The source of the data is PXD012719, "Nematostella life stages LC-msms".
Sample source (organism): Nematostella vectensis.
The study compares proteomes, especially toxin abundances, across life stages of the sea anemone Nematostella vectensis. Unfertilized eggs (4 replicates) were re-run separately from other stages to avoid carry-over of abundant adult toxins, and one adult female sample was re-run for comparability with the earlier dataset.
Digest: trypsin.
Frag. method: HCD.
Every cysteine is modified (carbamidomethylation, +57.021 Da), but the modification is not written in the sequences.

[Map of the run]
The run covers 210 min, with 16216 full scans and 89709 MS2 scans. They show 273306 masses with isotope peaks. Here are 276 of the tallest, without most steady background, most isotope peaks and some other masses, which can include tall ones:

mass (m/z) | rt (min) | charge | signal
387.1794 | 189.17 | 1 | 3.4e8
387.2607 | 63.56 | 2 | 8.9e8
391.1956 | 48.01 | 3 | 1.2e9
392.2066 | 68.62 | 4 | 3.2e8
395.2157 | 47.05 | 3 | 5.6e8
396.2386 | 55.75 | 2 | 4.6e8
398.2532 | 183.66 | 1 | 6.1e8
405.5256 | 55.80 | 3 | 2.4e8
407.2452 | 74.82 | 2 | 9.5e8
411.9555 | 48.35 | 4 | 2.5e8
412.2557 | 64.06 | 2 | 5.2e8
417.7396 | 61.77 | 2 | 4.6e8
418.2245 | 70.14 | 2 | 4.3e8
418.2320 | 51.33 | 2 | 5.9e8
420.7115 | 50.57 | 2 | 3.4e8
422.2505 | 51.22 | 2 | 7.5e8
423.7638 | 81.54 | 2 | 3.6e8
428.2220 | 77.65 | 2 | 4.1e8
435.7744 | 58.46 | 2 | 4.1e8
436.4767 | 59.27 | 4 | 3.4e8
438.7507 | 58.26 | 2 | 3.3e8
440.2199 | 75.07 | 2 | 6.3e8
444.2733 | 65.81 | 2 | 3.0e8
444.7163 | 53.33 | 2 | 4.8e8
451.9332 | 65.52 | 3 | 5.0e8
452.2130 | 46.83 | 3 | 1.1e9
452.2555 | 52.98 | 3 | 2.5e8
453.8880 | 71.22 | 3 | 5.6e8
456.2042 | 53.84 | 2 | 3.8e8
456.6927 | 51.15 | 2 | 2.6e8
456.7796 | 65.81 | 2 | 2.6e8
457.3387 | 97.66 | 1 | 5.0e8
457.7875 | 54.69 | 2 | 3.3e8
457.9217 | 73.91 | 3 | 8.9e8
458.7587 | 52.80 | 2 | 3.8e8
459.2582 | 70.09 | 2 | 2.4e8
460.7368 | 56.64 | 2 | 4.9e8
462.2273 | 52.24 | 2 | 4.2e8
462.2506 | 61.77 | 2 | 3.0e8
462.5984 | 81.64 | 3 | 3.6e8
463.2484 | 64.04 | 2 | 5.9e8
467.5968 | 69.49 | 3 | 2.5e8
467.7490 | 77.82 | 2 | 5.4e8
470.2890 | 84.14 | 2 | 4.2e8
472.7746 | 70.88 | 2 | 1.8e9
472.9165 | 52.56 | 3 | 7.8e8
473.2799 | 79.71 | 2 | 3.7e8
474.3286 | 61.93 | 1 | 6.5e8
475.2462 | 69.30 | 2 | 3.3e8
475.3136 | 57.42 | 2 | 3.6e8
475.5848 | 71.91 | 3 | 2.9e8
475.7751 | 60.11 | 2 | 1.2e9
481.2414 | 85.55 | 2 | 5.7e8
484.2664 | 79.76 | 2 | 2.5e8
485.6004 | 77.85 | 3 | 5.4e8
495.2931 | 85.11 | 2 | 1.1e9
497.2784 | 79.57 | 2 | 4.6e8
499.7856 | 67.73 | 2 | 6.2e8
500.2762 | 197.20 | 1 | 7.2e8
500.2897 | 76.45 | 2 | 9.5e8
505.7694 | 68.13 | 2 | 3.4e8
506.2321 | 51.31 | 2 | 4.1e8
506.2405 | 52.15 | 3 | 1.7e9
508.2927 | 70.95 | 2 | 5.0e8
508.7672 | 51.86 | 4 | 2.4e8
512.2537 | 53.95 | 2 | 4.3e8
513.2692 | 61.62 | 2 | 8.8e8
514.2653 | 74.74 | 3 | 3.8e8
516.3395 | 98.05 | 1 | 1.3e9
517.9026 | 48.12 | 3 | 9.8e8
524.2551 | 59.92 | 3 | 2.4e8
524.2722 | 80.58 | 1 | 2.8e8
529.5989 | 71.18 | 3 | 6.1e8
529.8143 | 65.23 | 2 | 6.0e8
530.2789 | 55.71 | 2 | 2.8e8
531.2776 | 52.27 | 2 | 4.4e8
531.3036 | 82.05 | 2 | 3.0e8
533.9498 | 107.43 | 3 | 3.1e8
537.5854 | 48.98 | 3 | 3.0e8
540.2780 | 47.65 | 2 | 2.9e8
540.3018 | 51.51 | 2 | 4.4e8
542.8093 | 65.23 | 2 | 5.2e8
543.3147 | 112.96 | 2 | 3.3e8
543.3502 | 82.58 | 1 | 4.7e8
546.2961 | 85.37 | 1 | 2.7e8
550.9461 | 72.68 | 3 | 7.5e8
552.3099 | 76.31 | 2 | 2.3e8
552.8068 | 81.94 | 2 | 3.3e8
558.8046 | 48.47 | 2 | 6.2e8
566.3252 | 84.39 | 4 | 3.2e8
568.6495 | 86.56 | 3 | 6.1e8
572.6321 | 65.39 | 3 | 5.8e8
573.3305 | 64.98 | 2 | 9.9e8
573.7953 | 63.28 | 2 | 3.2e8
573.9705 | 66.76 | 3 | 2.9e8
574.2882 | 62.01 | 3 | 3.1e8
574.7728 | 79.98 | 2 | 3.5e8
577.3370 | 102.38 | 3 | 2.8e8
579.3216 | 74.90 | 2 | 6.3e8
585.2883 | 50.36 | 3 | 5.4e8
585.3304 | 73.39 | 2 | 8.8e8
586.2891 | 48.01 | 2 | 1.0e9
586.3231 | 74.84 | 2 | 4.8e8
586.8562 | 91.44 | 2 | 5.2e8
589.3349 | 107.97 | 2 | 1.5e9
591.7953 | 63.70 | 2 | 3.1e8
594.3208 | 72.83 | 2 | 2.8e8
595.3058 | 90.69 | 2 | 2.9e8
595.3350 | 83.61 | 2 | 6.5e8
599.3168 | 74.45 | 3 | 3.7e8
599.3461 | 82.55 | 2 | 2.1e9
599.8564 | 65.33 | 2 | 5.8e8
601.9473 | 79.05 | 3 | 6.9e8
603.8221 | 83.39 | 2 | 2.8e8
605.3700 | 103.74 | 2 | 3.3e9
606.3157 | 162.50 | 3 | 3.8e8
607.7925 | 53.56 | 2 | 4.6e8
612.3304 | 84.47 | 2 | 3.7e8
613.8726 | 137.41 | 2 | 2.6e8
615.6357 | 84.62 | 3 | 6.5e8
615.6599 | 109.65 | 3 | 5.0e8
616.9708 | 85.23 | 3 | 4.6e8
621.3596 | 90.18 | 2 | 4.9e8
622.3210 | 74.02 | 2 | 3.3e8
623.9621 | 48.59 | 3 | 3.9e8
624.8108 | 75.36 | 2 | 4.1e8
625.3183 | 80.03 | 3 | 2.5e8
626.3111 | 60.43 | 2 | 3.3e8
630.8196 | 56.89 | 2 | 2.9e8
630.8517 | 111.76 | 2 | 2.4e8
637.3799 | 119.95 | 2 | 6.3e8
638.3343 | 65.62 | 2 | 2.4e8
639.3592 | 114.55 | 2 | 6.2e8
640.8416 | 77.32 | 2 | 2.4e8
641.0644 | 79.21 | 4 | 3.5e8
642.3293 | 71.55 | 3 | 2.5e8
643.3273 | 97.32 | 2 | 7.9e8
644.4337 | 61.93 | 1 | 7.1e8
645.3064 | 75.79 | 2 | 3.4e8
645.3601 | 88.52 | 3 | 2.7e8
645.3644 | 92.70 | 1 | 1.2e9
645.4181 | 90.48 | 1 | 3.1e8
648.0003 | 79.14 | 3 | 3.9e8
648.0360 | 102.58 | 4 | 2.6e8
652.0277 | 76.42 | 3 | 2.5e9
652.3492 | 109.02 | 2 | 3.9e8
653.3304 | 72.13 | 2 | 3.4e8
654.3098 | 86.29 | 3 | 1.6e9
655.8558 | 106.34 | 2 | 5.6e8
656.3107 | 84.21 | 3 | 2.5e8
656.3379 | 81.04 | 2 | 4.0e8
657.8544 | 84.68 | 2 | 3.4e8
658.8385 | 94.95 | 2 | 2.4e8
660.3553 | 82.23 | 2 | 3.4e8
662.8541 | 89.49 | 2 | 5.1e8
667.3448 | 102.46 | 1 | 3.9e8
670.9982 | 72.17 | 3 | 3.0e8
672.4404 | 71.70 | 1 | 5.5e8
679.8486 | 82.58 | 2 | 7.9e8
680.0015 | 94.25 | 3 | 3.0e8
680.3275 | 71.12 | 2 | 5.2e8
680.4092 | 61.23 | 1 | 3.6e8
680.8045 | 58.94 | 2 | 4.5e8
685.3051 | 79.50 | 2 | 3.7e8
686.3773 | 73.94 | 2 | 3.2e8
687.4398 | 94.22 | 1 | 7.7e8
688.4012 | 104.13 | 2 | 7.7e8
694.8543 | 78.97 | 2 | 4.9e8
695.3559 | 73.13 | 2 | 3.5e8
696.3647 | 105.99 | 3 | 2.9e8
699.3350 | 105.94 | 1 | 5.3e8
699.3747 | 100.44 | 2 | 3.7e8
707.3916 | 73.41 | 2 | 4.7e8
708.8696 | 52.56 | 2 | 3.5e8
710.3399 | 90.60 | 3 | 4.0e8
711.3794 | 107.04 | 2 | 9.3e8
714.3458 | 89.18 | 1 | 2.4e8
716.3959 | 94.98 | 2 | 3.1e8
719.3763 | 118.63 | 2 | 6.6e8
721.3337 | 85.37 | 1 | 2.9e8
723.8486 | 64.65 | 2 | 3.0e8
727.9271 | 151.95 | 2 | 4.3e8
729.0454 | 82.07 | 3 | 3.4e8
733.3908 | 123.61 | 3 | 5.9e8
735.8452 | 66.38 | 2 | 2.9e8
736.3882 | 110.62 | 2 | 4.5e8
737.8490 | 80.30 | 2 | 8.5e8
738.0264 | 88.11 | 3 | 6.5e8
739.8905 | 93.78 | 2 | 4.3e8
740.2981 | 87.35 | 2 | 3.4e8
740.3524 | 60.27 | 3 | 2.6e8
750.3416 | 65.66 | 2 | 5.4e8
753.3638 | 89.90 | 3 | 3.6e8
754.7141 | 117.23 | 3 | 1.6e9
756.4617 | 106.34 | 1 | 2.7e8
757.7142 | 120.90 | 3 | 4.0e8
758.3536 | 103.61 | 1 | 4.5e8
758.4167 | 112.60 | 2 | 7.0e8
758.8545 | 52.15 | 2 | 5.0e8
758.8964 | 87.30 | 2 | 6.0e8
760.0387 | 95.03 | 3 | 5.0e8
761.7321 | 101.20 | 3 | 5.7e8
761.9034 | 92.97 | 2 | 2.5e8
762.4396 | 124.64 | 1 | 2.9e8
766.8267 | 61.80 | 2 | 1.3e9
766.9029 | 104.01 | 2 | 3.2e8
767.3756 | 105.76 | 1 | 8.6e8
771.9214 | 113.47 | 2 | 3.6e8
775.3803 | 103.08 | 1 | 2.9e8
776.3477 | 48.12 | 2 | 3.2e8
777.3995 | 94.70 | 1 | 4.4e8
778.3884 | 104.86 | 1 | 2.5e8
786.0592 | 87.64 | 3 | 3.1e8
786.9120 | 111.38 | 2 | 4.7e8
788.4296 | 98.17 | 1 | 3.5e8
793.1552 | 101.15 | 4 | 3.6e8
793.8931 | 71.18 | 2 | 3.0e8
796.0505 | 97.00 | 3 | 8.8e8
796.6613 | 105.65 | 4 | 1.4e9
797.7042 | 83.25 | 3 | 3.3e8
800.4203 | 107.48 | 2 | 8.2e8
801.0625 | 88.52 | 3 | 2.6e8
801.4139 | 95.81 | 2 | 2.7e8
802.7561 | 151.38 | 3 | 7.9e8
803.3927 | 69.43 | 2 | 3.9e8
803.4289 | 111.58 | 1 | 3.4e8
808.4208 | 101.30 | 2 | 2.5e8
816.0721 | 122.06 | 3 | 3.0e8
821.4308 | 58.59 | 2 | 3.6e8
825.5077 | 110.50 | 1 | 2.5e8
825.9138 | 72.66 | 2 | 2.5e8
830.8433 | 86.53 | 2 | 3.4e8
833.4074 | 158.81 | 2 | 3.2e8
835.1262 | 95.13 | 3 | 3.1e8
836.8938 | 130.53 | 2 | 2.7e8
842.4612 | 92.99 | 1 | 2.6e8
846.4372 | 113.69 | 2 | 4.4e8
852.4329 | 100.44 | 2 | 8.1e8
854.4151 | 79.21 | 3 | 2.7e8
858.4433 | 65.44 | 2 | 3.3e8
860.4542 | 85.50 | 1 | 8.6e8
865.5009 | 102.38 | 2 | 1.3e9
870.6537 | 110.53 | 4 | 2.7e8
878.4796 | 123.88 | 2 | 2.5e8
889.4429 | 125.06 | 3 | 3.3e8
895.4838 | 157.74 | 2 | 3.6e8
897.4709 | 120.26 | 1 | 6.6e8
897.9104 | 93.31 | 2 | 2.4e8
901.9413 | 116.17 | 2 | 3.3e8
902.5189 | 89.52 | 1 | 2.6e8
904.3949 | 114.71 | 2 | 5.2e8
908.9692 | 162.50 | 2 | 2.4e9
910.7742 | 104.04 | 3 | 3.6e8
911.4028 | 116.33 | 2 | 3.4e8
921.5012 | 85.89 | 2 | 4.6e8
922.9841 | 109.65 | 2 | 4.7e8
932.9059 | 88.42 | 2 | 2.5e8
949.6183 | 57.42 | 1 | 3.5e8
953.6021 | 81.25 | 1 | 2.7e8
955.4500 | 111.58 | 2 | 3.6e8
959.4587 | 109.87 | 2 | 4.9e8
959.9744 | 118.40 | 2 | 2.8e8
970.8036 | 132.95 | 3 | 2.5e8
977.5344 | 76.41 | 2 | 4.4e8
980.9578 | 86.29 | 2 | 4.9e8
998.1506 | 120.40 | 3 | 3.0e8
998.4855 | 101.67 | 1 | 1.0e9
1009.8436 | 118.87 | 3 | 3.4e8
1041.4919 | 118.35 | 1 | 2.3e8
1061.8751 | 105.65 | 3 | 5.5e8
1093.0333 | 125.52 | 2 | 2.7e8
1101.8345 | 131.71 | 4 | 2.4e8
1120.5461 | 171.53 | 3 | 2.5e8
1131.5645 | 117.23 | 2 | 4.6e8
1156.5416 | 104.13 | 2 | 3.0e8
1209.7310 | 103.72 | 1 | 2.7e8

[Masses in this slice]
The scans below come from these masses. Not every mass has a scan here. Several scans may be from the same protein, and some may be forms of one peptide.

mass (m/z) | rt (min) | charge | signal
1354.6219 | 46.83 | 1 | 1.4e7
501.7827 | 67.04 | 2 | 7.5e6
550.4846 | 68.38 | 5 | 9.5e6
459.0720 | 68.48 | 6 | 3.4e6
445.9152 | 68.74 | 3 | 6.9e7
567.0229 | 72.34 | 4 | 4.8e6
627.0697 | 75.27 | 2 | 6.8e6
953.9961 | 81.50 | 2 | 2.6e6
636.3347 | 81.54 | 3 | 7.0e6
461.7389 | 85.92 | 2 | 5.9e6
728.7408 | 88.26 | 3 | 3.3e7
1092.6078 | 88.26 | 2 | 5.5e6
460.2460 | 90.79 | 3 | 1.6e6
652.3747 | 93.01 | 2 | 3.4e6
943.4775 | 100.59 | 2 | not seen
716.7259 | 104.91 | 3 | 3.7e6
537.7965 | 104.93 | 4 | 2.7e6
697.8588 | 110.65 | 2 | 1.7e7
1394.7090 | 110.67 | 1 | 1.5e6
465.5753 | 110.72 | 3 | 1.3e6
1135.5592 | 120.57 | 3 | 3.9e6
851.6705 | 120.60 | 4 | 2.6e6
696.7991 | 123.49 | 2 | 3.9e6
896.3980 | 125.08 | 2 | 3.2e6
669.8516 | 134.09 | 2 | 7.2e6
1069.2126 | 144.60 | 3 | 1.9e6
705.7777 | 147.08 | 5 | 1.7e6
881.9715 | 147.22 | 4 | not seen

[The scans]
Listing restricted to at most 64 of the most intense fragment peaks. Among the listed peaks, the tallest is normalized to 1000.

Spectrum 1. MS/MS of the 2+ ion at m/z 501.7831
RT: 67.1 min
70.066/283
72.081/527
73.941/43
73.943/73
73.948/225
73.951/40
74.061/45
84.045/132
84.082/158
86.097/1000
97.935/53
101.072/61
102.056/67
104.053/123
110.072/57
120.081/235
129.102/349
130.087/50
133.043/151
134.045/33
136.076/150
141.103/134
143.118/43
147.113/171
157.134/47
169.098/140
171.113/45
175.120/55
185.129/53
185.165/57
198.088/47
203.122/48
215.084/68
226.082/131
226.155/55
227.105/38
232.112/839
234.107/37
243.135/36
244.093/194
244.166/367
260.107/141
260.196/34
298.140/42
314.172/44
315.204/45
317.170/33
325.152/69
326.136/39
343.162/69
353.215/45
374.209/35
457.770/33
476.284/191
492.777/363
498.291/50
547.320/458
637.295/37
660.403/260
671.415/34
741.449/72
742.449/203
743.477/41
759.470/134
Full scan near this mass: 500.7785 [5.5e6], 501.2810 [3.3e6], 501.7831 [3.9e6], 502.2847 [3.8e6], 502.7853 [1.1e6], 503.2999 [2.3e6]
Matched peaks:
y1 +R: 175.120
y4 +TLS: 476.284
y5 +A: 547.320
y6 +I: 660.403
y7 +V: 759.470
b2 +QD: 244.093
b3 +V: 343.162
y7-NH3: 742.449
b2-H2O: 226.082
b3-H2O: 325.152
b3-NH3: 326.136
a1: 101.072
p-H2O^2+: 492.777
internal-IA-CO: 157.134
internal-IA: 185.129
immonium V: 72.081
immonium T: 74.061
immonium Q-NH3: 84.045
immonium L/I: 86.097
Best hit: QDVIATLSR (0.80)

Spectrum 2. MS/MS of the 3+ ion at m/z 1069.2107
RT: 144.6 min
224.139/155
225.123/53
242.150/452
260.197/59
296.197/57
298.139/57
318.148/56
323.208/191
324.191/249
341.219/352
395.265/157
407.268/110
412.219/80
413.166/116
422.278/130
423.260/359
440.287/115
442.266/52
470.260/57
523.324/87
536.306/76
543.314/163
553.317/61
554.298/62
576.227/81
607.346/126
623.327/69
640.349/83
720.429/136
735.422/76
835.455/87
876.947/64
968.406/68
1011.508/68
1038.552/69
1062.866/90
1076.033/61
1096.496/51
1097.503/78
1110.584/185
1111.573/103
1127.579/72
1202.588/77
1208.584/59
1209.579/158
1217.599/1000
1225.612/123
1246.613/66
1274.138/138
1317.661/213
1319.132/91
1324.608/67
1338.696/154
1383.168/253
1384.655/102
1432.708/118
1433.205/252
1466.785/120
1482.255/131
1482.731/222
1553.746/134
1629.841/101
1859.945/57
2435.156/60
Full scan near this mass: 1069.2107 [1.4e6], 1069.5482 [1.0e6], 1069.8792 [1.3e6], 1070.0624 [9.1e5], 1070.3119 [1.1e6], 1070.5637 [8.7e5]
Matched peaks:
y2 +IK: 260.197
y3 +F: 407.268
y4 +E: 536.306
y5 +A: 607.346
y6 +I: 720.429
y7 +D: 835.455
y9 +FQ: 1110.584
y10 +D: 1225.612
y11 +L: 1338.696
y12 +K: 1466.785
y13 +Y: 1629.841
y16^2+ +YTQ: 1011.508
y17^2+ +E: 1076.033
y20^2+ +PGE: 1217.599
y21^2+ +L: 1274.138
y22^2+ +S: 1317.661
y23^2+ +M: 1383.168
y24^2+ +V: 1432.708
y25^2+ +V: 1482.255
b2 +QI: 242.150
b3 +V: 341.219
b4 +V: 440.287
y10-NH3: 1208.584
b2-H2O: 224.139
b2-NH3: 225.123
b3-H2O: 323.208
b3-NH3: 324.191
b4-H2O: 422.278
b4-NH3: 423.260
b5-H2O: 553.317
b5-NH3: 554.298
b6-H2O: 640.349
p-H2O^3+: 1062.866
internal-VMS: 318.148
internal-PGEE: 413.166
internal-PGEEY: 576.227
y10-NH3 M+1: 1209.579
y24^2+ M+1: 1433.205
Best hit: QIVVMSLPGEEYTQYKLDFQDIAEFIK with an M+1 precursor (0.99)

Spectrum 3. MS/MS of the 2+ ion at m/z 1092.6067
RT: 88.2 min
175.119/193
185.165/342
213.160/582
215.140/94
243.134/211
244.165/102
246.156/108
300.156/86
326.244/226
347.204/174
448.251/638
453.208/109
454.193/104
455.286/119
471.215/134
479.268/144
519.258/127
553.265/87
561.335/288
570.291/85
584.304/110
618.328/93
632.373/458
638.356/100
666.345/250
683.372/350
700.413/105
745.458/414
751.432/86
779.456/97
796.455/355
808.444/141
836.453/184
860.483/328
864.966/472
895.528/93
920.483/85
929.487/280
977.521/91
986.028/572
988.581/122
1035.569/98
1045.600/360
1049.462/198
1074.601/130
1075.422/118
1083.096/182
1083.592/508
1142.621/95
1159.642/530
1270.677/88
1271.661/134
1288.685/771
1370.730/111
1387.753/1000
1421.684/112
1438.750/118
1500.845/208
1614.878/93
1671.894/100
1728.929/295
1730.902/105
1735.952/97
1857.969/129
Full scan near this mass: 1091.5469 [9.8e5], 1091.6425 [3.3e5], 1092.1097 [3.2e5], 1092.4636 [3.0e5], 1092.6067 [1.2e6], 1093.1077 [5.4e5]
Matched peaks:
y1 +R: 175.119
y2 +A: 246.156
y3 +T: 347.204
y4 +T: 448.251
y5 +I: 561.335
y6 +A: 632.373
y7 +I: 745.458
y8 +N[+0.9840]: 860.483
y9 +K: 988.581
y10 +G: 1045.600
y11 +N: 1159.642
y12 +E: 1288.685
y13 +V: 1387.753
y14 +I: 1500.845
y15 +N: 1614.878
y16 +G: 1671.894
y16^2+: 836.453
y17 +G: 1728.929
y17^2+: 864.966
y18 +E: 1857.969
y18^2+: 929.487
y19^2+ +L: 986.028
y20^2+ +V: 1035.569
b2 +IV: 213.160
b3 +L: 326.244
b4 +E: 455.286
b7 +GGN: 683.372
b8 +I: 796.455
b9 +V: 895.528
b14: 1438.750
b17 +IAI: 1735.952
y11-NH3: 1142.621
y12-H2O: 1270.677
y12-NH3: 1271.661
y13-NH3: 1370.730
y18-H2O^2+: 920.483
y19-NH3^2+: 977.521
b7-NH3: 666.345
a2: 185.165
p-H2O^2+: 1083.096
p-NH3^2+: 1083.592
internal-IT: 215.140
internal-LE: 243.134
internal-LEG: 300.156
Best hit: IVLEGGNIVENGKN[+0.9840]IAITTAR with an M+1 precursor (0.90)

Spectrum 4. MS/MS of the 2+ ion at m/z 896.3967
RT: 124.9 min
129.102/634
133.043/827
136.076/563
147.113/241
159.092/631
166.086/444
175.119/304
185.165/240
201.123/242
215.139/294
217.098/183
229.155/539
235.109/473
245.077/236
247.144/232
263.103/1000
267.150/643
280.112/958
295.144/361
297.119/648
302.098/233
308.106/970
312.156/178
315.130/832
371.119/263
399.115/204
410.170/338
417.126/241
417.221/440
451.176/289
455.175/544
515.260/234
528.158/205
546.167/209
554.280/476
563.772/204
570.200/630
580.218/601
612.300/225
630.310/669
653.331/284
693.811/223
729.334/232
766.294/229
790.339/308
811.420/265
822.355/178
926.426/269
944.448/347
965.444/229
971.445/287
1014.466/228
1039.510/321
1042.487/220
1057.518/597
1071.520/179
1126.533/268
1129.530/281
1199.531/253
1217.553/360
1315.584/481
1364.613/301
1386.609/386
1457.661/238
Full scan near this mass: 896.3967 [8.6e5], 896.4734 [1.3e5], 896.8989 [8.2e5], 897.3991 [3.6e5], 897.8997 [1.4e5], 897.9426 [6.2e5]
Matched peaks:
y1 +F: 166.086
b3 +EGQ: 315.130
b10: 1057.518
b11 +C: 1217.553
b12 +F: 1364.613
y2-H2O: 263.103
y3-H2O: 410.170
b3-H2O: 297.119
b6-H2O: 653.331
b9-H2O: 926.426
b10-H2O: 1039.510
b11-H2O: 1199.531
internal-CFF: 455.175
internal-CFFD: 570.200
immonium C(cam): 133.043
Best hit: EGQIKDGDTICFFDF (0.90)

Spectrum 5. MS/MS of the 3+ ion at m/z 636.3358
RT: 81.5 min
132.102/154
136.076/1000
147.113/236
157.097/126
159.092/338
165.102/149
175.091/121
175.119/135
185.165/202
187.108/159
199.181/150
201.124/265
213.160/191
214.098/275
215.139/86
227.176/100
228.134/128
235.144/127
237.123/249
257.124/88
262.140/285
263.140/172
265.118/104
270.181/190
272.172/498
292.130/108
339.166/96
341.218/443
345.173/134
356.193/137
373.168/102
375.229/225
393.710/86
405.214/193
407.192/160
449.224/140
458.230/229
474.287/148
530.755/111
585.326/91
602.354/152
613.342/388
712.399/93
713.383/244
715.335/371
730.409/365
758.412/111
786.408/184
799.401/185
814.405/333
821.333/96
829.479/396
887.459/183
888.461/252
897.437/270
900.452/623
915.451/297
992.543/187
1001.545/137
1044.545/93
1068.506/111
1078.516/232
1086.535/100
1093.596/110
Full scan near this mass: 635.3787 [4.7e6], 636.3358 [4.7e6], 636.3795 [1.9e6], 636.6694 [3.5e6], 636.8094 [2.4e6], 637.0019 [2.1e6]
Matched peaks:
y1 +K: 147.113
y2 +D: 262.140
y5 +QVI: 602.354
y6 +Q: 730.409
y7 +V: 829.479
y8 +Y: 992.543
y9 +T: 1093.596
b7: 715.335
b8 +V: 814.405
b9 +T: 915.451
b9^2+: 458.230
b10 +Y: 1078.516
y5-NH3: 585.326
y6-H2O: 712.399
y6-NH3: 713.383
b9-H2O: 897.437
b9-H2O^2+: 449.224
b10-H2O^2+: 530.755
a8: 786.408
a9: 887.459
internal-GV: 157.097
internal-VI-CO: 185.165
internal-VT: 201.124
internal-VI: 213.160
internal-VQ: 228.134
internal-YV-CO: 235.144
internal-TY-CO: 237.123
internal-QQ: 257.124
internal-YV: 263.140
internal-TY: 265.118
internal-QVI: 341.218
internal-VQQ: 356.193
immonium Y: 136.076
Best hit: DTRPTSGVTYVQQVIDK (0.99)

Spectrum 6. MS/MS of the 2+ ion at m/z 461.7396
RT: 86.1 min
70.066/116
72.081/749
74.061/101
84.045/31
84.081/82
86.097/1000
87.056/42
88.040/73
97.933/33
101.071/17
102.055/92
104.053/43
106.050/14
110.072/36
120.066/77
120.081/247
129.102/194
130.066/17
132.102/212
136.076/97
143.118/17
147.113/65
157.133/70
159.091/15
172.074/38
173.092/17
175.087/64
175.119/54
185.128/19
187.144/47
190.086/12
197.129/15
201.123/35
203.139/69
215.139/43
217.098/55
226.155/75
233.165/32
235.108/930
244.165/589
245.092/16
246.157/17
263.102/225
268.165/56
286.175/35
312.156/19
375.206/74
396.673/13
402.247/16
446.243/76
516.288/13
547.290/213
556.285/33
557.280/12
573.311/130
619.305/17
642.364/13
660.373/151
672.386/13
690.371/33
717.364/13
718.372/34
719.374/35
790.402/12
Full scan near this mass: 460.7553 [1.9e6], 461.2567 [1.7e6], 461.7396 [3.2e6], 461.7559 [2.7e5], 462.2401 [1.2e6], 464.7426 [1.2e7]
Matched peaks:
y1 +K: 147.113
y2 +P: 244.165
y3 +M: 375.206
y4 +A: 446.243
y5 +T: 547.290
y6 +L: 660.373
b2 +DF: 263.102
y1-H2O: 129.102
y2-H2O: 226.155
y6-H2O: 642.364
b2-H2O: 245.092
a1: 88.040
a2: 235.108
internal-TA: 173.092
internal-LT-CO: 187.144
internal-LT-H2O: 197.129
internal-LT: 215.139
internal-LTA-H2O: 268.165
internal-LTA: 286.175
immonium P: 70.066
immonium T: 74.061
immonium K-NH3: 84.081
immonium L/I: 86.097
immonium M: 104.053
immonium F: 120.081
Best hit: DFLTAMPK (0.99)

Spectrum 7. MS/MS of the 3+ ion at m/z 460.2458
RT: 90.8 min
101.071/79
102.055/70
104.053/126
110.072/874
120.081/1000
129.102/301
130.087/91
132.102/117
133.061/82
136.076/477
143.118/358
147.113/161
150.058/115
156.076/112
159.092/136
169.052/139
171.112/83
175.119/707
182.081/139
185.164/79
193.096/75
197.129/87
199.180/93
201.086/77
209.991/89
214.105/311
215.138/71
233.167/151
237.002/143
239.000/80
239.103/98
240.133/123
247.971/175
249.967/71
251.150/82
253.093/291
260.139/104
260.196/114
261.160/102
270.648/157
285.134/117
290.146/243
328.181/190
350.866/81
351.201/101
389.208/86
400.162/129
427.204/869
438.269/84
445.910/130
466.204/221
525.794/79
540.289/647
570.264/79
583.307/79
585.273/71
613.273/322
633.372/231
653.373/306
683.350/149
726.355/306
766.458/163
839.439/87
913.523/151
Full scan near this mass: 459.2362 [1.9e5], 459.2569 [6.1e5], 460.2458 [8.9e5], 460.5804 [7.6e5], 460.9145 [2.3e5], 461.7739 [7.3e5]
Matched peaks:
y1 +R: 175.119
y2 +D: 290.146
y3 +H: 427.204
y3^2+: 214.105
y4 +I: 540.289
y4^2+: 270.648
y5 +I: 653.373
y6 +I: 766.458
y7 +F: 913.523
y8^2+ +H: 525.794
y8^3+: 350.866
y9^2+ +D: 583.307
y9^3+: 389.208
b4: 466.204
b5 +F: 613.273
b6 +I: 726.355
b7 +I: 839.439
a5: 585.273
internal-FI-CO: 233.167
internal-IH: 251.150
internal-DH: 253.093
internal-FI: 261.160
internal-HF: 285.134
internal-DHF: 400.162
immonium H: 110.072
immonium F: 120.081
y8^3+ M+1: 351.201
Best hit: [+43.0058]-GLDHFIIIHDR (0.85)

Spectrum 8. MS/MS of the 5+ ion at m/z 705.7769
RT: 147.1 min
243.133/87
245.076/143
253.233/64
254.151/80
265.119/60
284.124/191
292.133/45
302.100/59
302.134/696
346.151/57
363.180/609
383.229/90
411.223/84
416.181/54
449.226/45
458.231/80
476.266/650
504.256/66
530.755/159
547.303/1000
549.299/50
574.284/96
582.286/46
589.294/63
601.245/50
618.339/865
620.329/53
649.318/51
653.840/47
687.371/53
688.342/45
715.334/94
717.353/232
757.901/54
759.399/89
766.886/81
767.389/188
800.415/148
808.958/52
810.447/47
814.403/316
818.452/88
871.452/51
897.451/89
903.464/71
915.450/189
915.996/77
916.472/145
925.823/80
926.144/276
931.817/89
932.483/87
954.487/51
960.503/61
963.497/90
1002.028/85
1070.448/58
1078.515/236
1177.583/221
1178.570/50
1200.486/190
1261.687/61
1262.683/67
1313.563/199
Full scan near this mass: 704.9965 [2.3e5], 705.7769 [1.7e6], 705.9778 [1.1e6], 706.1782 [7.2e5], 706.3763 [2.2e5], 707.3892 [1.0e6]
Matched peaks:
y3 +MGR: 363.180
y4 +I: 476.266
y5 +A: 547.303
y6 +A: 618.339
y8 +SL: 818.452
b7: 715.334
b8 +V: 814.403
b9 +T: 915.450
b9^2+: 458.231
b10 +Y: 1078.515
b11 +V: 1177.583
b11^2+: 589.294
b13^2+ +QQ: 717.353
b14^2+ +V: 766.886
b25^3+: 931.817
y3-NH3: 346.151
b9-H2O^2+: 449.226
b10-H2O^2+: 530.755
internal-EL: 243.133
internal-TY: 265.119
b14^2+ M+1: 767.389
Best hit: DTRPTSGVTYVQQVIDKLKELNYGSLAAIMGR with an M+1 precursor (0.80) or DTRPTSGVTYVQQVIDKLKELN[+0.9840]YGSLAAIMGR (0.10)

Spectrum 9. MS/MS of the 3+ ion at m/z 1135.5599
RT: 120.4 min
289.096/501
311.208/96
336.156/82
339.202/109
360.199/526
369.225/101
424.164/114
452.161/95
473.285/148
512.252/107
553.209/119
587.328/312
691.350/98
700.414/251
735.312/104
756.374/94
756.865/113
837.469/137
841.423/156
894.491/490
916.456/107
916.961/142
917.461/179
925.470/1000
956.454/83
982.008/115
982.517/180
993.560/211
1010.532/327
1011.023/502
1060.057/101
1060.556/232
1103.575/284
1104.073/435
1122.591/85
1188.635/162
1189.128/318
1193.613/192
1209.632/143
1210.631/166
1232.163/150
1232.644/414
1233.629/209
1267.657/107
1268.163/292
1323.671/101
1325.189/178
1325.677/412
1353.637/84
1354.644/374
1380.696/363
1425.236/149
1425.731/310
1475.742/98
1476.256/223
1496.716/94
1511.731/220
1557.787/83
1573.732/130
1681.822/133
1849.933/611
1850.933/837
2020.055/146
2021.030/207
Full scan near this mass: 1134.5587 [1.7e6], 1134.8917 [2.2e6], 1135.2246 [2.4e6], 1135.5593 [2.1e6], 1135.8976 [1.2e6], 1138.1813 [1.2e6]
Matched peaks:
y4: 360.199
y5 +I: 473.285
y6 +N: 587.328
y7 +L: 700.414
y8 +H: 837.469
y9 +G: 894.491
y10 +V: 993.560
y11 +E: 1122.591
y12 +S: 1209.632
y13 +N: 1323.671
y14 +G: 1380.696
y15 +M: 1511.731
y15^2+: 756.374
y17 +GL: 1681.822
y17^2+: 841.423
y19 +PA: 1849.933
y19^2+: 925.470
y20^2+ +L: 982.008
y21 +G: 2020.055
y21^2+: 1010.532
y22^2+ +V: 1060.057
y23^2+ +S: 1103.575
y25^2+ +GL: 1188.635
y27^2+ +AS: 1267.657
y28^2+ +D: 1325.189
y30^2+ +SL: 1425.236
y31^2+ +T: 1475.742
b3 +GCA: 289.096
b4 +Y: 452.161
b5 +T: 553.209
y19-H2O^2+: 916.456
y19-NH3^2+: 916.961
b7-H2O: 735.312
a4: 424.164
internal-AYT: 336.156
internal-GLPA: 339.202
y19-NH3^2+ M+1: 917.461
y20^2+ M+1: 982.517
y22^2+ M+1: 1060.556
y23^2+ M+1: 1104.073
y25^2+ M+1: 1189.128
y12 M+1: 1210.631
y27^2+ M+1: 1268.163
y30^2+ M+1: 1425.731
y19 M+1: 1850.933
Best hit: GCAYTSLDASGLSVGLPAGLMGNSEVGHLNIGAGR with an M+3 precursor (0.99)

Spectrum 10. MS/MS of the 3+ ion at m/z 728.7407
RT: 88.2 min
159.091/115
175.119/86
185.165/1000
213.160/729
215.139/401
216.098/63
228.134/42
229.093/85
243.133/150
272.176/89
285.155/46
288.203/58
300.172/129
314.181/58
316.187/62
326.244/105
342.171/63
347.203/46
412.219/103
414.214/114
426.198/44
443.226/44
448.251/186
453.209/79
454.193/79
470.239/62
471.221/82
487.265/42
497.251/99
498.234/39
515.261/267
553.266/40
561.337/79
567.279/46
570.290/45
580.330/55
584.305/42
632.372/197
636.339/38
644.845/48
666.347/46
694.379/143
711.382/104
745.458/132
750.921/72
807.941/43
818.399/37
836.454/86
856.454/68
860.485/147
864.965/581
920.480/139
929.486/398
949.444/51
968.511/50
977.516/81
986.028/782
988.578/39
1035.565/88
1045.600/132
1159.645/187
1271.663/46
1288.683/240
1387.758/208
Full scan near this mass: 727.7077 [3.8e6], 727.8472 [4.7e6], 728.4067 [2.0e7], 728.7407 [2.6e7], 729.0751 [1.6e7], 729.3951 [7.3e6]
Matched peaks:
y1 +R: 175.119
y3 +TA: 347.203
y4 +T: 448.251
y5 +I: 561.337
y6 +A: 632.372
y7 +I: 745.458
y8 +N[+0.9840]: 860.485
y9 +K: 988.578
y10 +G: 1045.600
y11 +N: 1159.645
y11^2+: 580.330
y12 +E: 1288.683
y12^2+: 644.845
y13 +V: 1387.758
y13^2+: 694.379
y14^2+ +I: 750.921
y15^2+ +N: 807.941
y16^2+ +G: 836.454
y17^2+ +G: 864.965
y18^2+ +E: 929.486
y19^2+ +L: 986.028
y20^2+ +V: 1035.565
b2 +IV: 213.160
b3 +L: 326.244
y12-NH3: 1271.663
y12-NH3^2+: 636.339
y17-NH3^2+: 856.454
y18-H2O^2+: 920.480
y19-NH3^2+: 977.516
b7-NH3: 666.347
a2: 185.165
internal-IT: 215.139
internal-NI: 228.134
internal-GGN: 229.093
internal-LE: 243.133
internal-GNI: 285.155
internal-ITT: 316.187
Best hit: IVLEGGNIVENGKN[+0.9840]IAITTAR with an M+1 precursor (0.90)

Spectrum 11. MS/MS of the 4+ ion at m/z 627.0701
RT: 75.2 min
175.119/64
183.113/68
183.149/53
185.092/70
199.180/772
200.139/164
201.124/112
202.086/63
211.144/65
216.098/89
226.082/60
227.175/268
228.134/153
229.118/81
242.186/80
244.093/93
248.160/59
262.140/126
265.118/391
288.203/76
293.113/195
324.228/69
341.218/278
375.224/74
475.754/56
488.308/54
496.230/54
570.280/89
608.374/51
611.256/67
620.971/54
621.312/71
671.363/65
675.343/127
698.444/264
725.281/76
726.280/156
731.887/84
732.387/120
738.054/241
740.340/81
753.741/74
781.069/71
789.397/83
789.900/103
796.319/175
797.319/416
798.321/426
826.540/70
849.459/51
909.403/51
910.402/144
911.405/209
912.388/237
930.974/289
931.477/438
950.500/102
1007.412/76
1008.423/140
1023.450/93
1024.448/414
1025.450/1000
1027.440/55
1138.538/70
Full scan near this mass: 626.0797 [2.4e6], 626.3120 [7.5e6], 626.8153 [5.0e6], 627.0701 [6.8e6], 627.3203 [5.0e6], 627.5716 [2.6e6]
Matched peaks:
y2 +DK: 262.140
y3 +I: 375.224
y4 +I: 488.308
y6 +PI: 698.444
y7 +K: 826.540
y10^2+ +EFL: 608.374
y14^2+: 849.459
y17^3+ +GEK: 671.363
y19^3+ +AE: 738.054
y20^3+ +E: 781.069
b2 +YE: 293.113
a2: 265.118
Best hit: YEAEGEKHETDEFLKPIIIDK with an M+1 precursor (0.99)

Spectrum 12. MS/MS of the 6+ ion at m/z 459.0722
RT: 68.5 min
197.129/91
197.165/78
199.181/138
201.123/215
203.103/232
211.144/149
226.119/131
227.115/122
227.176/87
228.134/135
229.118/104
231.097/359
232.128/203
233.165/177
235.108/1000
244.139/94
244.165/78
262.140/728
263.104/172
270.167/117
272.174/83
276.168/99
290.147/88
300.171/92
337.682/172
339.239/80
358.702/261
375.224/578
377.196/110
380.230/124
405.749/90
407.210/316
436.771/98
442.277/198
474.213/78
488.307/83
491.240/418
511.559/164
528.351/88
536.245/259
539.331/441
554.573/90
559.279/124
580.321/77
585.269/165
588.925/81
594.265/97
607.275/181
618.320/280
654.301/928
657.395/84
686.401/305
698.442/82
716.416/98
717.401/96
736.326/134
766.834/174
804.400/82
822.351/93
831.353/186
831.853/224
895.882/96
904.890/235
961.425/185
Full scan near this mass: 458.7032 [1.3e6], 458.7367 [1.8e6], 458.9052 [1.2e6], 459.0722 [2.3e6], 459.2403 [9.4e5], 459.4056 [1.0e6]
Matched peaks:
y2 +DK: 262.140
y3 +I: 375.224
y4 +I: 488.307
y6 +PI: 698.442
y12^2+: 716.416
b2 +SR: 244.139
b3 +Y: 407.210
b4 +E: 536.245
b5 +A: 607.275
b6 +E: 736.326
b13^2+: 766.834
b13^3+: 511.559
b14^2+ +E: 831.353
b14^3+: 554.573
b15^2+ +F: 904.890
b16^2+ +L: 961.425
b2-NH3: 227.115
b10-H2O^2+: 585.269
b14-H2O^2+: 822.351
b15-H2O^2+: 895.882
internal-LKP: 339.239
b14^2+ M+1: 831.853
Best hit: SRYEAEGEKHETDEFLKPIIIDK with an M+2 precursor (0.99)

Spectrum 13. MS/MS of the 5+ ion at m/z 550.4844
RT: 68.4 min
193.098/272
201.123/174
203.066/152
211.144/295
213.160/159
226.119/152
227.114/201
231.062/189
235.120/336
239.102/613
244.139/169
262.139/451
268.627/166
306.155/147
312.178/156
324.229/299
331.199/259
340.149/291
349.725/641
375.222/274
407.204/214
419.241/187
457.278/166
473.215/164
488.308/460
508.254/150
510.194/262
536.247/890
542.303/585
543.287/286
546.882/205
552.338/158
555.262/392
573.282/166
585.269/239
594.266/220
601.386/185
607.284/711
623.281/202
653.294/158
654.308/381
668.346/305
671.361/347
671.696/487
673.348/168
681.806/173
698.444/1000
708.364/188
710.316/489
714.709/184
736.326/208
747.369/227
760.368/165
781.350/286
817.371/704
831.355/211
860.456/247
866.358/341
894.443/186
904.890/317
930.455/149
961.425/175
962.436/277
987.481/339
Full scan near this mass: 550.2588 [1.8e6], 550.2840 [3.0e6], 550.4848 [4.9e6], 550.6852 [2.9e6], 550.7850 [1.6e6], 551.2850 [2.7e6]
Matched peaks:
y2 +DK: 262.139
y3 +I: 375.222
y4 +I: 488.308
y5 +I: 601.386
y6 +P: 698.444
y6^2+: 349.725
y17^3+: 671.361
b2 +SR: 244.139
b3 +Y: 407.204
b4 +E: 536.247
b4^2+: 268.627
b5 +A: 607.284
b6 +E: 736.326
b12^3+: 473.215
b14^2+ +DE: 831.355
b15^2+ +F: 904.890
b16^2+ +L: 961.425
b2-NH3: 227.114
b10-H2O^2+: 585.269
a4: 508.254
p-NH3^5+: 546.882
internal-PII: 324.229
internal-PIIID: 552.338
y17^3+ M+1: 671.696
Best hit: SRYEAEGEKHETDEFLKPIIIDK with an M+1 precursor (0.99)

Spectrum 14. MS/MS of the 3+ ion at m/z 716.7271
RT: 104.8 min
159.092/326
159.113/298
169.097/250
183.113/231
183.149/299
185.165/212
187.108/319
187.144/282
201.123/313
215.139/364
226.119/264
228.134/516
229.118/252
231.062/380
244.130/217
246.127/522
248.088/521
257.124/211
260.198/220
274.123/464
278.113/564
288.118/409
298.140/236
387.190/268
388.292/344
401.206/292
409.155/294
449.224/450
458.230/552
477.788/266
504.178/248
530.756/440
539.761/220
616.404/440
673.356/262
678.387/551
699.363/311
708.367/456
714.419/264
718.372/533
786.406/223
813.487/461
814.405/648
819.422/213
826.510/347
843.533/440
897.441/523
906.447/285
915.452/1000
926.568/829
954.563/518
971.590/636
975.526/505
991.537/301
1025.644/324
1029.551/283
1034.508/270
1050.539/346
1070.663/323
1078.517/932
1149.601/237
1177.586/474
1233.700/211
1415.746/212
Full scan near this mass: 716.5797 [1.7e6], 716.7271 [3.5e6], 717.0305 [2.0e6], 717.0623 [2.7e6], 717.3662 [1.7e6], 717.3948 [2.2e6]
Against scan 5, this peptide measures about 241.17 Da heavier. The peaks in common include that scan's b8, b9, b9^2+ and b10. Shifted by that mass: that scan's y1 to 388.292 (y3 here), y5 to 843.533 (y7 here), y6 to 971.590 (y8 here), y7 to 1070.663 (y9 here).
Matched peaks:
y2 +LK: 260.198
y3 +K: 388.292
y5 +ID: 616.404
y7 +QV: 843.533
y8 +Q: 971.590
y9 +V: 1070.663
y18^3+: 678.387
b8: 814.405
b9 +T: 915.452
b9^2+: 458.230
b10 +Y: 1078.517
b10^2+: 539.761
b11 +V: 1177.586
y7-NH3: 826.510
y8-NH3: 954.563
y8-NH3^2+: 477.788
b9-H2O: 897.441
b9-H2O^2+: 449.224
b10-H2O^2+: 530.756
a8: 786.406
internal-SGV-H2O: 226.119
internal-SGV: 244.130
Best hit: DTRPTSGVTYVQQVIDKLK (0.90)
Another precursor seems to contribute: YNMVIVSPILER, 2+, precursor 717.40. Ions: b2 278.113, b3 409.155, y6 714.419, y7 813.487, y8 926.568

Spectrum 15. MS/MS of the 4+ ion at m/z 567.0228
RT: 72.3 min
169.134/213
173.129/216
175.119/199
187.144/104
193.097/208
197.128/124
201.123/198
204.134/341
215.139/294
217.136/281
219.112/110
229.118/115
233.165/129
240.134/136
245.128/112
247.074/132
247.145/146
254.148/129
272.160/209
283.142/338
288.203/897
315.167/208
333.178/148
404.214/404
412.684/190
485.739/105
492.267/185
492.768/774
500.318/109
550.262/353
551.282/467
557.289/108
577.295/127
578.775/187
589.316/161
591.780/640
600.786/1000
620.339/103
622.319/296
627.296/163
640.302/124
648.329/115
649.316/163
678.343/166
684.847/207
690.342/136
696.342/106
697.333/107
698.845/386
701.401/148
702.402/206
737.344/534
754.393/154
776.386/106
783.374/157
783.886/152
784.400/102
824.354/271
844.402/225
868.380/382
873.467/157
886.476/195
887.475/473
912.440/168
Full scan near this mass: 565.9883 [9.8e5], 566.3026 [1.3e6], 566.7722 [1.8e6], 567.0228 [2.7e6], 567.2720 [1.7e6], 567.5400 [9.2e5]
Matched peaks:
y2 +GK: 204.134
y3 +E: 333.178
y4 +A: 404.214
y5 +F: 551.282
y6 +A: 622.319
y7 +D: 737.344
y8 +M: 868.380
b3 +KEG: 315.167
b7: 776.386
b9^2+ +HG: 485.739
b10^2+ +E: 550.262
b11^2+ +T: 600.786
b12^2+ +P: 649.316
b13^2+ +V: 698.845
b2-H2O: 240.134
b11-H2O^2+: 591.780
b12-H2O^2+: 640.302
Best hit: KEGNAIYHGETPVMDAFAEGK with an M+1 precursor (0.99)

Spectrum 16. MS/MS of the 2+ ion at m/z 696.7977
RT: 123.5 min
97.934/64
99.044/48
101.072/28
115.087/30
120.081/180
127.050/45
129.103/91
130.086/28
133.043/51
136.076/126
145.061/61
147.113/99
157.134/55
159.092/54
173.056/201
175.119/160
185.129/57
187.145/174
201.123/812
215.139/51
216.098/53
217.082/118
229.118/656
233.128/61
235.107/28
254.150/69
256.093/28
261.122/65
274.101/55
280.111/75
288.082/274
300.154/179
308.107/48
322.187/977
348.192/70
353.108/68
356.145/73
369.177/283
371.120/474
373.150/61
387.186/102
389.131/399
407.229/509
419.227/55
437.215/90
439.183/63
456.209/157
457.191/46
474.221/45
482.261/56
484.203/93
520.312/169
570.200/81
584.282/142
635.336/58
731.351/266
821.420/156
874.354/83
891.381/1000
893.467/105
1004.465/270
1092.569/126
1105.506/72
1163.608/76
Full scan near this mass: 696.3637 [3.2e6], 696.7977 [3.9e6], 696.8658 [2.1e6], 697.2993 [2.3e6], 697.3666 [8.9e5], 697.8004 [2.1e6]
Matched peaks:
y1 +R: 175.119
y2 +F: 322.187
y3 +D: 437.215
y4 +F: 584.282
y5 +F: 731.351
y6 +C: 891.381
y7 +I: 1004.465
y8 +T: 1105.506
b2 +DG: 173.056
b3 +D: 288.082
b4 +T: 389.131
y6-NH3: 874.354
b4-H2O: 371.120
b5-H2O: 484.203
a2: 145.061
internal-TI-CO: 187.145
internal-TI: 215.139
internal-DT: 217.082
internal-GDT-H2O: 256.093
internal-GDT: 274.101
internal-CF-CO: 280.111
internal-CF: 308.107
internal-GDTI: 387.186
internal-CFFD: 570.200
immonium F: 120.081
immonium C(cam): 133.043
Best hit: DGDTICFFDFR (0.99)

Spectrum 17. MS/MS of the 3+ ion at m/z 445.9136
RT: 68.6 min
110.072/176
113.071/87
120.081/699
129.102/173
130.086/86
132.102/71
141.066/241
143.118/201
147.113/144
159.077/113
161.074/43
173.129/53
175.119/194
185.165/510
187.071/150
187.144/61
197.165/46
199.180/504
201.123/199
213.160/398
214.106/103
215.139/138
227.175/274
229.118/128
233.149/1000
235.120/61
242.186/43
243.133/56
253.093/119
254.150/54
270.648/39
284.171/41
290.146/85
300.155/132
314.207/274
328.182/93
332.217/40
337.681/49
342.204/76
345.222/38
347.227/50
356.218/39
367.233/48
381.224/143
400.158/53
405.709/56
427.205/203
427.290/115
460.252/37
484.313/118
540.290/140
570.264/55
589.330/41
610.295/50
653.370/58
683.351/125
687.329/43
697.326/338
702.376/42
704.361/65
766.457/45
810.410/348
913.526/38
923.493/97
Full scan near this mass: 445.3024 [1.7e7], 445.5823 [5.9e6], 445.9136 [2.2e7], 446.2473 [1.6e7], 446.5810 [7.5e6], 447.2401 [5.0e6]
Compared with scan 7, this peptide measures about 43.00 Da lighter. Recurring here: scan 7's y2, y3, y3^2+, y4, y4^2+, y5, y6 and y7. Shifted by that mass: scan 7's b5 to 570.264, b6 to 683.351.
Matched peaks:
y1 +R: 175.119
y2 +D: 290.146
y3 +H: 427.205
y3^2+: 214.106
y4 +I: 540.290
y4^2+: 270.648
y5 +I: 653.370
y6 +I: 766.457
y7 +F: 913.526
b5: 570.264
b6 +I: 683.351
a2: 143.118
immonium H: 110.072
immonium F: 120.081
Best hit: GLDHFIIIHDR (0.90)

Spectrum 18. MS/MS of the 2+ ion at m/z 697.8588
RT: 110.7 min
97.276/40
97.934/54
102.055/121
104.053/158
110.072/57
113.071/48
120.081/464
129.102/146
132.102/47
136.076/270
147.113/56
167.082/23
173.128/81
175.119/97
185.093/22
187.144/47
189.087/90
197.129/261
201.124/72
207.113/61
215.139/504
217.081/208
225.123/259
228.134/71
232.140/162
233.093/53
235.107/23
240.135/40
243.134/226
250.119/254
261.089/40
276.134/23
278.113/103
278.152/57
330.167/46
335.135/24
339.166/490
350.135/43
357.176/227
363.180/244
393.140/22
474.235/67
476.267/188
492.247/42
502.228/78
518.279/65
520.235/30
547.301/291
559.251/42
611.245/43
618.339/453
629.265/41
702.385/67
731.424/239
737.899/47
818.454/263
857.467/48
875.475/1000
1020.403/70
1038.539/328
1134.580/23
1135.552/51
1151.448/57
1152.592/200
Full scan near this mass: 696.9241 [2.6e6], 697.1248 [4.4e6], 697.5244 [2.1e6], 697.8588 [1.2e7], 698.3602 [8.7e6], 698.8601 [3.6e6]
Matched peaks:
y1 +R: 175.119
y2 +G: 232.140
y3 +M: 363.180
y4 +I: 476.267
y5 +A: 547.301
y6 +A: 618.339
y7 +L: 731.424
y8 +S: 818.454
y9 +G: 875.475
y10 +Y: 1038.539
y11 +N: 1152.592
b2 +EL: 243.134
b3 +N: 357.176
b4 +Y: 520.235
y9-H2O: 857.467
y11-H2O: 1134.580
y11-NH3: 1135.552
b2-H2O: 225.123
b3-H2O: 339.166
b4-H2O: 502.228
b5-H2O: 559.251
a1: 102.055
a2: 215.139
a4: 492.247
internal-SL-CO: 173.128
internal-SL: 201.124
internal-LN: 228.134
internal-NY-CO: 250.119
internal-NY: 278.113
internal-NYG: 335.135
immonium M: 104.053
immonium Y: 136.076
Best hit: ELNYGSLAAIMGR (0.99)

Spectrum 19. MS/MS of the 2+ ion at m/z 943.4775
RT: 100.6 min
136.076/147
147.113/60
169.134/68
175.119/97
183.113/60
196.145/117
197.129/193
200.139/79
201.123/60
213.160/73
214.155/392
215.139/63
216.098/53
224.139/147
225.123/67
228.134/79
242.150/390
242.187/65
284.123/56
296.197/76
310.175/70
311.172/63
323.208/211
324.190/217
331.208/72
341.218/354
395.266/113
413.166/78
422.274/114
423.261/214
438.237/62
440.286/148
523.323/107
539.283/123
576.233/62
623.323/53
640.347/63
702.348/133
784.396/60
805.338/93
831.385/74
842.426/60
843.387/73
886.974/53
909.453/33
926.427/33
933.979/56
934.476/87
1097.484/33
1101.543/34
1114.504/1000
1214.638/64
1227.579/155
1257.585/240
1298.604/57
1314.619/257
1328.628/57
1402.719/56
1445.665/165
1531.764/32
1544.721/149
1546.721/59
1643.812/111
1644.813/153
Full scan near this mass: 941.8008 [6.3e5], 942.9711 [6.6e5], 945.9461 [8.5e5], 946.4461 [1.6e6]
Matched peaks:
y1 +K: 147.113
y2 +Y: 310.175
y3 +Q: 438.237
y4 +T: 539.283
y5 +Y: 702.348
y6 +E: 831.385
y9 +PGE: 1114.504
y10 +L: 1227.579
y11 +S: 1314.619
y12 +M: 1445.665
y13 +V: 1544.721
y14 +V: 1643.812
b2 +QI: 242.150
b3 +V: 341.218
b4 +V: 440.286
y9-NH3: 1097.484
b2-H2O: 224.139
b2-NH3: 225.123
b3-H2O: 323.208
b3-NH3: 324.190
b4-H2O: 422.274
b4-NH3: 423.261
b6-H2O: 640.347
a2: 214.155
p-H2O^2+: 933.979
p-NH3^2+: 934.476
internal-SL-H2O: 183.113
internal-SL: 201.123
internal-IV: 213.160
internal-PGE: 284.123
internal-PGEE: 413.166
internal-PGEEY: 576.233
immonium Y: 136.076
y14 M+1: 1644.813
Best hit: QIVVMSLPGEEYTQYK with an M+1 precursor (0.99)

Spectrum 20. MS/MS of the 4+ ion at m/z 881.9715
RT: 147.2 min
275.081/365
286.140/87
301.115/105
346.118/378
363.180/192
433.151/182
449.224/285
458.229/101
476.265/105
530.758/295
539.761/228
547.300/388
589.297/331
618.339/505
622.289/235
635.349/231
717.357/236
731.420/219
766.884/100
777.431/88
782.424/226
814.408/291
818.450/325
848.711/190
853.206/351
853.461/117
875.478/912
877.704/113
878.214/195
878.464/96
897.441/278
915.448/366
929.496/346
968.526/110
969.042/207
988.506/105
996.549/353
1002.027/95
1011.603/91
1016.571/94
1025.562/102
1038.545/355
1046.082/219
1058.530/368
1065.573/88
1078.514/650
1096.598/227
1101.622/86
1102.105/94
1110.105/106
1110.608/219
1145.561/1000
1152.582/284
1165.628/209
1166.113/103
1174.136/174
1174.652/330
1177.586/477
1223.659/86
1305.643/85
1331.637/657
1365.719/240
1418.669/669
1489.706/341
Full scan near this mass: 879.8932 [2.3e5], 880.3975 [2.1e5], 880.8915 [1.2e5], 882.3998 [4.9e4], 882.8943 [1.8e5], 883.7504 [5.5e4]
Matched peaks:
y3 +MGR: 363.180
y4 +I: 476.265
y5 +A: 547.300
y6 +A: 618.339
y7 +L: 731.420
y8 +S: 818.450
y9 +G: 875.478
y10 +Y: 1038.545
y11 +N: 1152.582
y18^2+: 996.549
y19^2+ +V: 1046.082
y20^2+ +Q: 1110.105
y21^2+ +Q: 1174.136
y22^2+ +V: 1223.659
b5^2+: 286.140
b8 +SGV: 814.408
b9 +T: 915.448
b9^2+: 458.229
b10 +Y: 1078.514
b10^2+: 539.761
b11 +V: 1177.586
b11^2+: 589.297
b12 +Q: 1305.643
b13^2+ +Q: 717.357
b14^2+ +V: 766.884
b19^2+: 1065.573
y21-NH3^2+: 1165.628
b9-H2O: 897.441
b9-H2O^2+: 449.224
b10-H2O^2+: 530.758
y20^2+ M+1: 1110.608
Best hit: DTRPTSGVTYVQQVIDKLKELNYGSLAAIMGR with an M+1 precursor (0.99)

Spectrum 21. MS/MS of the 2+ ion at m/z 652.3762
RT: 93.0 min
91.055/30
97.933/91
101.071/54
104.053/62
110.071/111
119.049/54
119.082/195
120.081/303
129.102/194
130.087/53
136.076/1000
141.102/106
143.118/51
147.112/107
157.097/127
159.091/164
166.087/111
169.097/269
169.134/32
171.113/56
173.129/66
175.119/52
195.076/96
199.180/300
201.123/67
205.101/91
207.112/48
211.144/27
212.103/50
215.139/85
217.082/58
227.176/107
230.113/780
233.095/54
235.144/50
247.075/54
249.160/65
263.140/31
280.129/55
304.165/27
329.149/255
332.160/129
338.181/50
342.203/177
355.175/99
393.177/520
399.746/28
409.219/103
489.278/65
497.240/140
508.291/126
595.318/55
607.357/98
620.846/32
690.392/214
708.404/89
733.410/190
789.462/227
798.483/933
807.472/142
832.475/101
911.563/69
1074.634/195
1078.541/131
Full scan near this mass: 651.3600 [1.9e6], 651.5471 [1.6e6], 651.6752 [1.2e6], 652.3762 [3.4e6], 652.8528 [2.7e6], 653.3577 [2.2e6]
Matched peaks:
y1 +R: 175.119
y5: 489.278
y8 +PVL: 798.483
y8^2+: 399.746
y9 +I: 911.563
y10 +Y: 1074.634
b2 +TQ: 230.113
b3 +Y: 393.177
b2-H2O: 212.103
immonium Q: 101.071
immonium Y: 136.076
Best hit: TQYIPVLGGSLR (0.90)

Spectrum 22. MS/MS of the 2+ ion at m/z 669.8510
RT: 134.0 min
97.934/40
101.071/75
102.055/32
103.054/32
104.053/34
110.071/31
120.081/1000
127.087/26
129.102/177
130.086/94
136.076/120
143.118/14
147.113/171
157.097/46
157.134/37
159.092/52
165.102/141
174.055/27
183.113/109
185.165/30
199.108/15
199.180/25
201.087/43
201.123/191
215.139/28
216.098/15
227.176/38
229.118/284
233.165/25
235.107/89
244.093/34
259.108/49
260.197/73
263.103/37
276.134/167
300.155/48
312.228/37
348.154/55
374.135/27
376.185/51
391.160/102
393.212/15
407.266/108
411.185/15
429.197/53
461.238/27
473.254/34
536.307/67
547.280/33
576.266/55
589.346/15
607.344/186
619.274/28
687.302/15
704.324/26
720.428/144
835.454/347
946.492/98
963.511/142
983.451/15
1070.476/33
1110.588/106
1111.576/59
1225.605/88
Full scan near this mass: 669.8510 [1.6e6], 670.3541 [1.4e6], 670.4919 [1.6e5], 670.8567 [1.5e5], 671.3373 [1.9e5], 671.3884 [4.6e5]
Matched peaks:
y1 +K: 147.113
y2 +I: 260.197
y3 +F: 407.266
y4 +E: 536.307
y5 +A: 607.344
y6 +I: 720.428
y7 +D: 835.454
y8 +Q: 963.511
y9 +F: 1110.588
y10 +D: 1225.605
b2 +LD: 229.118
b3 +F: 376.185
b5 +QD: 619.274
y1-H2O: 129.102
y1-NH3: 130.086
y8-NH3: 946.492
y8-H2O^2+: 473.254
y9-NH3^2+: 547.280
a2: 201.123
internal-AE: 201.087
internal-QD-CO: 216.098
internal-DF-CO: 235.107
internal-QD: 244.093
internal-DF: 263.103
internal-FQ: 276.134
internal-DIA: 300.155
internal-AEF: 348.154
internal-DFQ: 391.160
internal-DIAE: 429.197
internal-IAEF: 461.238
immonium Q: 101.071
immonium E: 102.055
immonium F: 120.081
Best hit: LDFQDIAEFIK (0.99)

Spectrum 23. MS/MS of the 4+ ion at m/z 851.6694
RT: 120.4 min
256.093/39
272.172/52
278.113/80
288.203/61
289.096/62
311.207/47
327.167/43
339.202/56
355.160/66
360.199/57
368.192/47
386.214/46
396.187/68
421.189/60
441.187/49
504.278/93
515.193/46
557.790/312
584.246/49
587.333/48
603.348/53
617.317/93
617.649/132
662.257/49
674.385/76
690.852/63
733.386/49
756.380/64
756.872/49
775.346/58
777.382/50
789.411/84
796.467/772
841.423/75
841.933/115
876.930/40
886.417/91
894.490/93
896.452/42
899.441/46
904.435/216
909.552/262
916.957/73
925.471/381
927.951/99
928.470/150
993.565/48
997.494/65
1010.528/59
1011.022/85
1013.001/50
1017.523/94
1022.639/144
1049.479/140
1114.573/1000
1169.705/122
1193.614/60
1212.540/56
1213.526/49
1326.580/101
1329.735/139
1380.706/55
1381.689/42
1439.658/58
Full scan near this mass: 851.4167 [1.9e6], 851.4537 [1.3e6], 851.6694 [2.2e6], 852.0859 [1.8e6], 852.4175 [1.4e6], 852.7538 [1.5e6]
Matched peaks:
y4: 360.199
y6 +NI: 587.333
y9 +GHL: 894.490
y10 +V: 993.565
y14: 1380.706
y14^2+: 690.852
y15^2+ +M: 756.380
y17^2+ +GL: 841.423
y18^2+ +A: 876.930
y19^2+ +P: 925.471
y19^3+: 617.317
y21^2+ +GL: 1010.528
y29^2+: 1381.689
b3 +GCA: 289.096
b15: 1439.658
y19-NH3^2+: 916.957
y19^3+ M+1: 617.649
y21^2+ M+1: 1011.022
Best hit: GCAYTSLDASGLSVGLPAGLMGNSEVGHLNIGAGR with an M+2 precursor (0.90)

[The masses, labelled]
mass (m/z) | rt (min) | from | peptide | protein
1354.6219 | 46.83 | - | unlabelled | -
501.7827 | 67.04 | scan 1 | QDVIATLSR (uncertain) | Agmatine deiminase (A7RSD4), if the peptide is right
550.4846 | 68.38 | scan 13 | SRYEAEGEKHETDEFLKPIIIDK with an M+1 precursor | 2,3-bisphosphoglycerate-independent phosphoglycerate mutase (A7RZB7)
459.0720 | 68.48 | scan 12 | SRYEAEGEKHETDEFLKPIIIDK with an M+2 precursor | 2,3-bisphosphoglycerate-independent phosphoglycerate mutase (A7RZB7)
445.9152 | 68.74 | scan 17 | GLDHFIIIHDR | Agmatine deiminase (A7RSD4)
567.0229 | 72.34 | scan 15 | KEGNAIYHGETPVMDAFAEGK with an M+1 precursor | 2,3-bisphosphoglycerate-independent phosphoglycerate mutase (A7RZB7)
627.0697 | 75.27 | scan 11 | YEAEGEKHETDEFLKPIIIDK with an M+1 precursor | 2,3-bisphosphoglycerate-independent phosphoglycerate mutase (A7RZB7)
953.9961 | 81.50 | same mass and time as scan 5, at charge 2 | DTRPTSGVTYVQQVIDK | 2,3-bisphosphoglycerate-independent phosphoglycerate mutase (A7RZB7)
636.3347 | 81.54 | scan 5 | DTRPTSGVTYVQQVIDK | 2,3-bisphosphoglycerate-independent phosphoglycerate mutase (A7RZB7)
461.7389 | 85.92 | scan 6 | DFLTAMPK | Agmatine deiminase (A7RSD4)
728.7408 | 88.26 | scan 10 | IVLEGGNIVENGKN[+0.9840]IAITTAR with an M+1 precursor | Agmatine deiminase (A7RSD4)
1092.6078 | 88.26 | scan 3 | IVLEGGNIVENGKN[+0.9840]IAITTAR with an M+1 precursor | Agmatine deiminase (A7RSD4)
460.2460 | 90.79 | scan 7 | [+43.0058]-GLDHFIIIHDR | Agmatine deiminase (A7RSD4)
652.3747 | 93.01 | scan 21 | TQYIPVLGGSLR | Agmatine deiminase (A7RSD4)
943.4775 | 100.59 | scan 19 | QIVVMSLPGEEYTQYK with an M+1 precursor | Agmatine deiminase (A7RSD4)
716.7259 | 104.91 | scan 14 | DTRPTSGVTYVQQVIDKLK | 2,3-bisphosphoglycerate-independent phosphoglycerate mutase (A7RZB7)
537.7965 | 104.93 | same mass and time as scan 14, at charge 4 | DTRPTSGVTYVQQVIDKLK | 2,3-bisphosphoglycerate-independent phosphoglycerate mutase (A7RZB7)
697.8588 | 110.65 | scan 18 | ELNYGSLAAIMGR | 2,3-bisphosphoglycerate-independent phosphoglycerate mutase (A7RZB7)
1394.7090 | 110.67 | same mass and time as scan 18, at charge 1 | ELNYGSLAAIMGR | 2,3-bisphosphoglycerate-independent phosphoglycerate mutase (A7RZB7)
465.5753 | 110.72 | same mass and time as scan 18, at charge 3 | ELNYGSLAAIMGR | 2,3-bisphosphoglycerate-independent phosphoglycerate mutase (A7RZB7)
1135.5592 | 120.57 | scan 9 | GCAYTSLDASGLSVGLPAGLMGNSEVGHLNIGAGR with an M+3 precursor | 2,3-bisphosphoglycerate-independent phosphoglycerate mutase (A7RZB7)
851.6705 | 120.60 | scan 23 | GCAYTSLDASGLSVGLPAGLMGNSEVGHLNIGAGR with an M+2 precursor | 2,3-bisphosphoglycerate-independent phosphoglycerate mutase (A7RZB7)
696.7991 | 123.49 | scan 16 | DGDTICFFDFR | 2,3-bisphosphoglycerate-independent phosphoglycerate mutase (A7RZB7)
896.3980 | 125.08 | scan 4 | EGQIKDGDTICFFDF | 2,3-bisphosphoglycerate-independent phosphoglycerate mutase (A7RZB7)
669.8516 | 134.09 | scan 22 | LDFQDIAEFIK | Agmatine deiminase (A7RSD4)
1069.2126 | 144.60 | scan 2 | QIVVMSLPGEEYTQYKLDFQDIAEFIK with an M+1 precursor | Agmatine deiminase (A7RSD4)
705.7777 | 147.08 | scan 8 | DTRPTSGVTYVQQVIDKLKELNYGSLAAIMGR with an M+1 precursor (uncertain) | 2,3-bisphosphoglycerate-independent phosphoglycerate mutase (A7RZB7)
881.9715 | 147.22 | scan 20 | DTRPTSGVTYVQQVIDKLKELNYGSLAAIMGR with an M+1 precursor | 2,3-bisphosphoglycerate-independent phosphoglycerate mutase (A7RZB7)

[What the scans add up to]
- Scans 2, 3, 6, 7, 10, 17, 19, 21 and 22: 7 peptides of Agmatine deiminase (NEMVEDRAFT_v1g201408, A7RSD4). These scans cover residues 14-40, 48-58, 88-95, 136-156 and 300-311 of its 363 residues. Scan 1 may belong here too.
- Scans 4, 5, 8, 9, 11, 12, 13, 14, 15, 16, 18, 20 and 23: 10 peptides of 2,3-bisphosphoglycerate-independent phosphoglycerate mutase (NEMVEDRAFT_v1g183697, A7RZB7). These scans cover residues 22-77, 158-189 and 228-266 of its 515 residues.